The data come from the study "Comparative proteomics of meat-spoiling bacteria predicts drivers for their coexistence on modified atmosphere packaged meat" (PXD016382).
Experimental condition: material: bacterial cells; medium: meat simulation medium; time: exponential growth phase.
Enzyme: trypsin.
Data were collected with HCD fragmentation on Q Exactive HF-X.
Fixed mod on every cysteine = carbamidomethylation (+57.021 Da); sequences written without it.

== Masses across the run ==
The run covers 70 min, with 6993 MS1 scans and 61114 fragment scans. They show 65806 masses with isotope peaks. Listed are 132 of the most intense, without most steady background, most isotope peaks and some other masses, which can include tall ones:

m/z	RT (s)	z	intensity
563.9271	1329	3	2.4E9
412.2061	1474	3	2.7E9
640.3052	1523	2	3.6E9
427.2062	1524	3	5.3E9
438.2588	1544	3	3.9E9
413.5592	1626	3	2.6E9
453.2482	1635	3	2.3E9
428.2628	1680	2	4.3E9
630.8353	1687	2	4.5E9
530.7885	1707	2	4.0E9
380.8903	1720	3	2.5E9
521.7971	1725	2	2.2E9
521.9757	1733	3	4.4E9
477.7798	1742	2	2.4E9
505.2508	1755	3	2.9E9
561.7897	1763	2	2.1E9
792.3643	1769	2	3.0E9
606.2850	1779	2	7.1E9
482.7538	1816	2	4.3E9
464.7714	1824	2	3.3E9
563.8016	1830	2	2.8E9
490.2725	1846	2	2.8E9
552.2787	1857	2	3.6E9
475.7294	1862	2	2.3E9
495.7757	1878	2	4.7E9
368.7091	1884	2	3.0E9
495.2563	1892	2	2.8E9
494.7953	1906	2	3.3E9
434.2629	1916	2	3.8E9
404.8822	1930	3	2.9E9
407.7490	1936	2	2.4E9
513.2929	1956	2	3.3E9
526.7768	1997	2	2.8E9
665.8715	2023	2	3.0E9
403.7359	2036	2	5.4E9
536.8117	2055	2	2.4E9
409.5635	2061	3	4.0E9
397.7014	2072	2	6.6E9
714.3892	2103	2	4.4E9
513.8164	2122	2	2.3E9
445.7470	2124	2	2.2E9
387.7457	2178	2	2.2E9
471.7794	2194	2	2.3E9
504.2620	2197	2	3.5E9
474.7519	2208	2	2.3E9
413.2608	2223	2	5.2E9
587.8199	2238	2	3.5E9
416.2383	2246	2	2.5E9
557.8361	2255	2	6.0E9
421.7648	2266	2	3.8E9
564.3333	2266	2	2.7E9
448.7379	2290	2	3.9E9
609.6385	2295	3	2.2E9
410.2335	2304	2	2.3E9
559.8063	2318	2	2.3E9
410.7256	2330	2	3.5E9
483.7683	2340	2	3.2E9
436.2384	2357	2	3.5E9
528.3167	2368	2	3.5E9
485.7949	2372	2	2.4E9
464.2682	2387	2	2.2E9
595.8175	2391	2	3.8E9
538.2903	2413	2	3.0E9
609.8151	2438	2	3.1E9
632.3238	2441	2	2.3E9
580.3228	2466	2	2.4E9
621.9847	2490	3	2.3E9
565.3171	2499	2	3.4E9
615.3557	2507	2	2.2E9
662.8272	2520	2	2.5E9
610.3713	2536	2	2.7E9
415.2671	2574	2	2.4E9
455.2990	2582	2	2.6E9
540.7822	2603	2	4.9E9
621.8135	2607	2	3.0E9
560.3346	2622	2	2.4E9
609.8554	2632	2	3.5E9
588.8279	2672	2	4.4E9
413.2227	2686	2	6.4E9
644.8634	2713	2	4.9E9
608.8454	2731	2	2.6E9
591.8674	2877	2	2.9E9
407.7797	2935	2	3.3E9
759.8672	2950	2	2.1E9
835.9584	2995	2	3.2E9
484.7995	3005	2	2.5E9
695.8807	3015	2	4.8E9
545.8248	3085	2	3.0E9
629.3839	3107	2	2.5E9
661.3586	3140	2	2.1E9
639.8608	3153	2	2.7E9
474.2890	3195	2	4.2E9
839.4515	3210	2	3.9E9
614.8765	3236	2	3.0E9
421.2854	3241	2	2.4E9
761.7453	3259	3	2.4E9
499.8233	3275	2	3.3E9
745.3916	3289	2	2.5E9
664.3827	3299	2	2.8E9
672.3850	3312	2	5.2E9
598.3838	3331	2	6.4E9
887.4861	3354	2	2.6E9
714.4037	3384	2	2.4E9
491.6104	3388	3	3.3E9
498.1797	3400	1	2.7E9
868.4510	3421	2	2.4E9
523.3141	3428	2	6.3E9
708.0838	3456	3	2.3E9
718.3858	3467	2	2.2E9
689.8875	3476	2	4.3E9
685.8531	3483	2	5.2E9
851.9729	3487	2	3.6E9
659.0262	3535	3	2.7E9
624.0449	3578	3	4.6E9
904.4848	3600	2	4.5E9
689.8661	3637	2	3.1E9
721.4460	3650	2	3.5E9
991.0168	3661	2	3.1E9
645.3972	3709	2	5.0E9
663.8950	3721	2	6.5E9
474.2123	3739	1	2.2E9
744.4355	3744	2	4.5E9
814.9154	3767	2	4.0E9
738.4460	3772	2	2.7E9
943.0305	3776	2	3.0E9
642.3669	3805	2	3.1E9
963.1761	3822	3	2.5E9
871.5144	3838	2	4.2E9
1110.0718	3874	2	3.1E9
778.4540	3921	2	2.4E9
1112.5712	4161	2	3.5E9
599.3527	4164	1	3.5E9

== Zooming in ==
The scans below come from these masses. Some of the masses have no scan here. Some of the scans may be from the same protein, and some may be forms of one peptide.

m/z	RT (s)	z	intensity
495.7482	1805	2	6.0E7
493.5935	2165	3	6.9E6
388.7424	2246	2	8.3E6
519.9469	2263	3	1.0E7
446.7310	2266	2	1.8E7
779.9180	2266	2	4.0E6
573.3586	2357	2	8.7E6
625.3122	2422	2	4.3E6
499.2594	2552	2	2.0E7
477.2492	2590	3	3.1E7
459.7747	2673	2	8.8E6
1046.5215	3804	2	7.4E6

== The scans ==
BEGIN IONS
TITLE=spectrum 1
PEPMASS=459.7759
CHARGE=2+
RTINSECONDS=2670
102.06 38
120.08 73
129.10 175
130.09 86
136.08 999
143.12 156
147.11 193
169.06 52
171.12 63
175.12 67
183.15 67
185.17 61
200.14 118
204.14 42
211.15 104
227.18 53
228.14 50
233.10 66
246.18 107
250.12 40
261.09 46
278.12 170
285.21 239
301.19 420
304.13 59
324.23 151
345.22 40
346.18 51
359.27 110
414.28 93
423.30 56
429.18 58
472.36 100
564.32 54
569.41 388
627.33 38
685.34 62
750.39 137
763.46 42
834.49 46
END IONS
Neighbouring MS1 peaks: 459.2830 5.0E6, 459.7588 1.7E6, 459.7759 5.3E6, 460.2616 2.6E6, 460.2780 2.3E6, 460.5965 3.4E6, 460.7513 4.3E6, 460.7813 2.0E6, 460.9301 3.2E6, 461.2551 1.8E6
Fragment ions: 147.11 (y1 +K), 246.18 (y2 +V), 359.27 (y3 +L), 472.36 (y4 +L), 569.41 (y5 +P), 285.21 (y5(2+)), 129.10 (y1-H2O), 130.09 (y1-NH3), 169.06 (b2-H2O), 429.18 (b4-H2O), 102.06 (a1), 183.15 (int(PL-CO)), 211.15 (int(PL)), 227.18 (int(LL)), 324.23 (int(PLL)), 423.30 (int(PLLV)), 136.08 (imm. Y)
Proposed peptide: EGYPLLVK
Confidence in the match: very likely, 95%

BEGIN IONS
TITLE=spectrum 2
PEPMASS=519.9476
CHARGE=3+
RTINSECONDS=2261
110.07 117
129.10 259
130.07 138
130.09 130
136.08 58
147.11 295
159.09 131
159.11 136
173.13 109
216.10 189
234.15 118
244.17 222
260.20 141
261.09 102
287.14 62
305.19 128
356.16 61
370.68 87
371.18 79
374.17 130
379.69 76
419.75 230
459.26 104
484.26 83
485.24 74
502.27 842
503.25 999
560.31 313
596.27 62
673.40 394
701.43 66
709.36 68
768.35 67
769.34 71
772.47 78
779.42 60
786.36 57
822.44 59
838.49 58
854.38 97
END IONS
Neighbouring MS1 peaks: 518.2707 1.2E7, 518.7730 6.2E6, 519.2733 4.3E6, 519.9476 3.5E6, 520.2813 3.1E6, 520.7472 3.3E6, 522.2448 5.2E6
Fragment ions: 147.11 (y1 +K), 244.17 (y2 +P), 459.26 (y4 +TN), 560.31 (y5 +T), 673.40 (y6 +L), 772.47 (y7 +V), 786.36 (b7), 129.10 (y1-H2O), 130.09 (y1-NH3), 768.35 (b7-H2O), 769.34 (b7-NH3), 779.42 (precursor(2+)), 159.09 (imm. W)
Proposed peptide: QNKGDGWVLTTNPK
Confidence in the match: very likely, 90%

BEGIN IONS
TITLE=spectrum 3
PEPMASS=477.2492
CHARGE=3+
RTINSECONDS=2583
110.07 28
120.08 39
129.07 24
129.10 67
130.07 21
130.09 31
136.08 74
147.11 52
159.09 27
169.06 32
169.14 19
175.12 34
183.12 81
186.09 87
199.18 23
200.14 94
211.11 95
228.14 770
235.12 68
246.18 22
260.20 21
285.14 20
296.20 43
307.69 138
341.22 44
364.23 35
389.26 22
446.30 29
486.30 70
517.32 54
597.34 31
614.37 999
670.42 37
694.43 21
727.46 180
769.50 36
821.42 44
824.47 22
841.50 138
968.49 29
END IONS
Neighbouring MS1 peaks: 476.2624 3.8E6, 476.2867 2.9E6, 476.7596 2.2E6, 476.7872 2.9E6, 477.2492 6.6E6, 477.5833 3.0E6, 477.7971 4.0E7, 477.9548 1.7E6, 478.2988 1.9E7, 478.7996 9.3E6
Fragment ions: 147.11 (y1 +K), 260.20 (y2 +L), 821.42 (y7), 968.49 (y8 +F), 228.14 (b2 +LN), 129.10 (y1-H2O), 130.09 (y1-NH3), 211.11 (b2-NH3), 200.14 (a2), 110.07 (imm. H), 120.08 (imm. F), 136.08 (imm. Y)
Proposed peptide: LNPHFPEGDYLK
Confidence in the match: very likely, 90%
Likely also present: INIPQTLR, charge 2, m/z 477.80; its peaks: 175.12 (y1), 341.22 (b3), 389.26 (y3), 517.32 (y4), 614.37 (y5), 727.46 (y6), 841.50 (y7)

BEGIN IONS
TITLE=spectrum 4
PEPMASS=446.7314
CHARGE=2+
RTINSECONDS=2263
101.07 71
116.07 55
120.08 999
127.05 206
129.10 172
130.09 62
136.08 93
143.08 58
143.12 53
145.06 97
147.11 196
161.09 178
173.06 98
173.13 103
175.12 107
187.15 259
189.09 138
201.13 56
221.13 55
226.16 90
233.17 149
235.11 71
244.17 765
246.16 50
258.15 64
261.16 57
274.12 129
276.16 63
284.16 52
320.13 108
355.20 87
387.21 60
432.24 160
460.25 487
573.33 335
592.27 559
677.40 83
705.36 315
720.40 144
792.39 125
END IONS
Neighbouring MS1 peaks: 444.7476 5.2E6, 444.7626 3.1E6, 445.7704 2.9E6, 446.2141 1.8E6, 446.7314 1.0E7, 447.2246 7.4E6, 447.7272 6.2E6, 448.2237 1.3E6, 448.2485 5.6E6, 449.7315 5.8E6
Fragment ions: 147.11 (y1 +K), 244.17 (y2 +P), 460.25 (y4 +SE), 573.33 (y5 +L), 720.40 (y6 +F), 173.06 (b2 +GD), 320.13 (b3 +F), 129.10 (y1-H2O), 130.09 (y1-NH3), 226.16 (y2-H2O), 355.20 (y3-H2O), 145.06 (a2), 173.13 (int(LS-CO)), 201.13 (int(LS)), 233.17 (int(FL-CO)), 261.16 (int(FL)), 120.08 (imm. F)
Proposed peptide: GDFLSEPK
Confidence in the match: near certain, 99%
Likely also present: TSICWAR, charge 2, m/z 447.23; its peaks: 175.12 (y1), 189.09 (b2), 246.16 (y2), 432.24 (y3), 592.27 (y4), 705.36 (y5), 792.39 (y6)

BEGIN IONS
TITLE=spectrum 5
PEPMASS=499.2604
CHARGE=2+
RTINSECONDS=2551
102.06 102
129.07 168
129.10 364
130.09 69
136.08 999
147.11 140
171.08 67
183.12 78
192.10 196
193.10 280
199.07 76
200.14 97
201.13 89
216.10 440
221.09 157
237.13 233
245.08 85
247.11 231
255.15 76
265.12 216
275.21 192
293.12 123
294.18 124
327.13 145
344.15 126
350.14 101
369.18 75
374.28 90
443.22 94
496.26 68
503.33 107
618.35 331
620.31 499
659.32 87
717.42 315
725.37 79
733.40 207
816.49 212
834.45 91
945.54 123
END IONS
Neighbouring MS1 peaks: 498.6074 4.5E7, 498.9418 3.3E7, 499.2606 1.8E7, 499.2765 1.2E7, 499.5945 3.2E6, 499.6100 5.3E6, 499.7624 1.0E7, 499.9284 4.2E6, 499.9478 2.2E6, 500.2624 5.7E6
Fragment ions: 147.11 (y1 +K), 294.18 (y2 +F), 620.31 (y5 +PND), 733.40 (y6 +L), 834.45 (y7 +T), 265.12 (b2 +YT), 129.10 (y1-H2O), 130.09 (y1-NH3), 247.11 (b2-H2O), 237.13 (a2), 327.13 (int(PND)), 136.08 (imm. Y)
Proposed peptide: YTLPNDFK
Confidence in the match: near certain, 99%
Likely also present: TNLGYEVVDEVKK, charge 3, m/z 498.61; its peaks: 216.10 (b2), 275.21 (y2), 374.28 (y3), 503.33 (y4), 618.35 (y5), 717.42 (y6), 816.49 (y7), 945.54 (y8)

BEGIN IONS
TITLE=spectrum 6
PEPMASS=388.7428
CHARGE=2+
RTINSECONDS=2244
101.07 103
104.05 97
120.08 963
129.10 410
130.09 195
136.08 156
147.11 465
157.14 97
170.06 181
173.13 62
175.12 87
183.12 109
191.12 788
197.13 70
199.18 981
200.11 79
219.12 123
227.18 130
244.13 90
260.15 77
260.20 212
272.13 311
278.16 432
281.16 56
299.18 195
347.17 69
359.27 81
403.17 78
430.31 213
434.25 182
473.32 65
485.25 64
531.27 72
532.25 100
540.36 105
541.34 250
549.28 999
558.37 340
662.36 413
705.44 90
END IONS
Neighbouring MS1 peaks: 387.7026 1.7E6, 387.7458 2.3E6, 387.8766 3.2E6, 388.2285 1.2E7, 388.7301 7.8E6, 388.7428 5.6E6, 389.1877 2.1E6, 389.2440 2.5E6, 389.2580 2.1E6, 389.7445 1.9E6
Fragment ions: 147.11 (y1 +K), 260.20 (y2 +I), 359.27 (y3 +V), 430.31 (y4 +A), 558.37 (y5 +Q), 705.44 (y6 +F), 219.12 (b2 +AF), 347.17 (b3 +Q), 129.10 (y1-H2O), 130.09 (y1-NH3), 541.34 (y5-NH3), 191.12 (a2), 299.18 (int(QAV)), 101.07 (imm. Q), 120.08 (imm. F)
Proposed peptide: AFQAVIK
Confidence in the match: near certain, 99%

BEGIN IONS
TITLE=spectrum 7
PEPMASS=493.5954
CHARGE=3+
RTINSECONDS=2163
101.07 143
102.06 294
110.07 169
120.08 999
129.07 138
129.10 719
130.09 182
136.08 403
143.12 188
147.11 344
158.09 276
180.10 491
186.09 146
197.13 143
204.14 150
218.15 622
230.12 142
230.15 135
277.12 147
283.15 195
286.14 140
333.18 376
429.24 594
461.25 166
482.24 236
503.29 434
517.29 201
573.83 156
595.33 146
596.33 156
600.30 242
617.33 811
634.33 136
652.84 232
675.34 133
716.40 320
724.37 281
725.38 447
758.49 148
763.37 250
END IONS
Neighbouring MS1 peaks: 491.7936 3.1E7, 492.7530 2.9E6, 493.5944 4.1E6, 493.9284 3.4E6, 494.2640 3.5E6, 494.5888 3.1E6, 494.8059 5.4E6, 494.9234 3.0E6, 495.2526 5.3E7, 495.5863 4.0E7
Fragment ions: 147.11 (y1 +K), 218.15 (y2 +A), 333.18 (y3 +D), 503.29 (y5 +GI), 617.33 (y6 +N), 716.40 (y7 +V), 230.15 (b2 +TK), 180.10 (b3(2+) +E), 634.33 (b5 +QF), 763.37 (b6 +E), 129.10 (y1-H2O), 130.09 (y1-NH3), 429.24 (y4-NH3), 600.30 (y6-NH3), 277.12 (int(FE)), 286.14 (int(GID)), 101.07 (imm. Q), 102.06 (imm. E), 120.08 (imm. F)
Proposed peptide: TKEQFEVNGIDAK
Confidence in the match: near certain, 99%

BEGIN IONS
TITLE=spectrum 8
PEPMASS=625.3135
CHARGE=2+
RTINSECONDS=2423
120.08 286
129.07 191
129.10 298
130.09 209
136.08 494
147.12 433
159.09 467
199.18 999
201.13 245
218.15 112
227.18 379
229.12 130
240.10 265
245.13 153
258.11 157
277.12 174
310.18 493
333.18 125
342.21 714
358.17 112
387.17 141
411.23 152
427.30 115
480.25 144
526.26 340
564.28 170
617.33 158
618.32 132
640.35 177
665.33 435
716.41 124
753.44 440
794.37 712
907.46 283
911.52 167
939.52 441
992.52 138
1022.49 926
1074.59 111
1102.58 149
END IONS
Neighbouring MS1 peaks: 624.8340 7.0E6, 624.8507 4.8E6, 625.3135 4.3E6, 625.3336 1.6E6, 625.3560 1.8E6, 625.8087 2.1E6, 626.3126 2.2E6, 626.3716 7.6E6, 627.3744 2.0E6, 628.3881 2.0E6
Compared with scan 7, the neutral mass is about 229.15 Da lighter. Recurring here: that scan's y1, y2, y3, y6 and y7.
Fragment ions: 147.12 (y1 +K), 218.15 (y2 +A), 333.18 (y3 +D), 617.33 (y6 +NGI), 716.41 (y7 +V), 992.52 (y9 +FE), 258.11 (b2 +EQ), 129.10 (y1-H2O), 130.09 (y1-NH3), 201.13 (y2-NH3), 240.10 (b2-H2O), 387.17 (b3-H2O), 120.08 (imm. F)
Proposed peptide: EQFEVNGIDAK
Confidence in the match: near certain, 99%
Likely also present: LLDIETSNTSR, charge 2, m/z 624.83; its peaks: 227.18 (b2), 342.21 (b3), 564.28 (y5), 665.33 (y6), 794.37 (y7), 907.46 (y8), 1022.49 (y9)

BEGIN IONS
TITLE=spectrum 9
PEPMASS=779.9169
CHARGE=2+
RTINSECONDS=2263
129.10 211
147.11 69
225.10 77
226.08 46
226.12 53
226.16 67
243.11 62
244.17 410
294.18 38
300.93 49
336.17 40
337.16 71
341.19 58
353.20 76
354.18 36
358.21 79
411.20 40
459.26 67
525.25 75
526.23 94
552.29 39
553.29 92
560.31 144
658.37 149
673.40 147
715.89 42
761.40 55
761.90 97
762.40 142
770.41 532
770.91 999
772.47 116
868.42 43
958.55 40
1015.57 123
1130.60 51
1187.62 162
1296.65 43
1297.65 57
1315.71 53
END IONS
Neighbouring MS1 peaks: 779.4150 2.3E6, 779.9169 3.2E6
Fragment ions: 147.11 (y1 +K), 244.17 (y2 +P), 358.21 (y3 +N), 459.26 (y4 +T), 560.31 (y5 +T), 673.40 (y6 +L), 772.47 (y7 +V), 958.55 (y8 +W), 1015.57 (y9 +G), 1130.60 (y10 +D), 1187.62 (y11 +G), 1315.71 (y12 +K), 658.37 (y12(2+)), 243.11 (b2 +QN), 129.10 (y1-H2O), 226.16 (y2-H2O), 341.19 (y3-NH3), 225.10 (b2-H2O), 226.08 (b2-NH3), 353.20 (b3-H2O), 354.18 (b3-NH3), 411.20 (b4-NH3), 525.25 (b5-H2O), 526.23 (b5-NH3), 868.42 (b8-NH3), 1296.65 (b12-H2O), 770.41 (precursor-H2O(2+)), 770.91 (precursor-NH3(2+)), 1297.65 (b12-H2O isotope)
Proposed peptide: QNKGDGWVLTTNPK selected as M+1
Confidence in the match: near certain, 99%

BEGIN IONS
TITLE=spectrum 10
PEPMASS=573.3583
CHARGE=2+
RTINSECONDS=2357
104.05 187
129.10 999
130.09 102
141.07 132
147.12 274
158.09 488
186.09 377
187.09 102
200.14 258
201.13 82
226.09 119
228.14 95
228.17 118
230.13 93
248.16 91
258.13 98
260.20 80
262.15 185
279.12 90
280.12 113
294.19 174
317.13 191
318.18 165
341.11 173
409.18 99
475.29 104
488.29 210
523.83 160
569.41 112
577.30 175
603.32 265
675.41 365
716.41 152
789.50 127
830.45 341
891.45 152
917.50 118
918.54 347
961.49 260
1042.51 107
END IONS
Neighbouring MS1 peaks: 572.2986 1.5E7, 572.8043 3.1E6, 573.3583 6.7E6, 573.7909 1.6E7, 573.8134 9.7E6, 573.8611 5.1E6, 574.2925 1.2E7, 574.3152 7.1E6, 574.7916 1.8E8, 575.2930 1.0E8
Fragment ions: 147.12 (y1 +K), 569.41 (y5), 789.50 (y7 +GY), 918.54 (y8 +E), 523.83 (y9(2+) +K), 228.17 (b2 +VK), 577.30 (b5 +EGY), 129.10 (y1-H2O), 130.09 (y1-NH3)
Proposed peptide: VKEGYPLLVK
Confidence in the match: near certain, 99%
Likely also present: NAMNIDGLGNK, charge 2, m/z 573.79; its peaks: 186.09 (b2), 317.13 (b3), 318.18 (y3), 488.29 (y5), 603.32 (y6), 716.41 (y7), 830.45 (y8), 961.49 (y9)

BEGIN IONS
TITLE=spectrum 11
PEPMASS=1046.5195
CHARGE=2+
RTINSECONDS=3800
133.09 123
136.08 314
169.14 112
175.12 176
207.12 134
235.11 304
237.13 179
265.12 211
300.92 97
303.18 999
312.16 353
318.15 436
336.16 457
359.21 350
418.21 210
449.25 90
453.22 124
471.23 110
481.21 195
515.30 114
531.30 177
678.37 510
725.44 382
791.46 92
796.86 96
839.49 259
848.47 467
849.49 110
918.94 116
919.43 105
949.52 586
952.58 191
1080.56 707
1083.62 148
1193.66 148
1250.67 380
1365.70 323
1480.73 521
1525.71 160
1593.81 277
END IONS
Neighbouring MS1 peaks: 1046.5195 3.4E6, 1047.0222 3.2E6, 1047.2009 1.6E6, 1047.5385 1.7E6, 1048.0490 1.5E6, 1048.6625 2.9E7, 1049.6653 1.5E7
Fragment ions: 175.12 (y1 +R), 303.18 (y2 +Q), 418.21 (y3 +D), 531.30 (y4 +L), 678.37 (y5 +F), 791.46 (y6 +I), 848.47 (y7 +G), 949.52 (y8 +T), 1080.56 (y9 +M), 1193.66 (y10 +L), 1250.67 (y11 +G), 1365.70 (y12 +D), 1480.73 (y13 +D), 1593.81 (y14 +L), 235.11 (b2 +YA), 336.16 (b3 +T), 318.15 (b3-H2O), 481.21 (b4-H2O), 207.12 (a2), 237.13 (int(TY-CO)), 265.12 (int(TY)), 449.25 (int(ATYL)), 136.08 (imm. Y)
Proposed peptide: YATYLDDGLMTGIFLDQR
Confidence in the match: near certain, 99%

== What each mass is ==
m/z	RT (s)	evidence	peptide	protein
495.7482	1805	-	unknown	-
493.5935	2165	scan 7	TKEQFEVNGIDAK	Class I SAM-dependent rRNA methyltransferase (A0A2R8A2A3)
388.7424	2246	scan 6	AFQAVIK	Class I SAM-dependent rRNA methyltransferase (A0A2R8A2A3)
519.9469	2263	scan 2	QNKGDGWVLTTNPK	Class I SAM-dependent rRNA methyltransferase (A0A2R8A2A3)
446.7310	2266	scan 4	GDFLSEPK	Class I SAM-dependent rRNA methyltransferase (A0A2R8A2A3)
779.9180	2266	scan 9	QNKGDGWVLTTNPK selected as M+1	Class I SAM-dependent rRNA methyltransferase (A0A2R8A2A3)
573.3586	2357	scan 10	VKEGYPLLVK	Class I SAM-dependent rRNA methyltransferase (A0A2R8A2A3)
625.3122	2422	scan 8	EQFEVNGIDAK	Class I SAM-dependent rRNA methyltransferase (A0A2R8A2A3)
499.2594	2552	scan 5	YTLPNDFK	Class I SAM-dependent rRNA methyltransferase (A0A2R8A2A3)
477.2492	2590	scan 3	LNPHFPEGDYLK	Class I SAM-dependent rRNA methyltransferase (A0A2R8A2A3)
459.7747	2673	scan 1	EGYPLLVK	Class I SAM-dependent rRNA methyltransferase (A0A2R8A2A3)
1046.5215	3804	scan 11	YATYLDDGLMTGIFLDQR	Class I SAM-dependent rRNA methyltransferase (A0A2R8A2A3)

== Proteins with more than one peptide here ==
- Scans 1, 2, 3, 4, 5, 6, 7, 8, 9, 10 and 11: 10 peptides of Class I SAM-dependent rRNA methyltransferase (CKN69_12865, A0A2R8A2A3). These scans cover residues 14-31, 56-69, 141-147, 187-204, 255-267 and 366-385 of its 392 residues.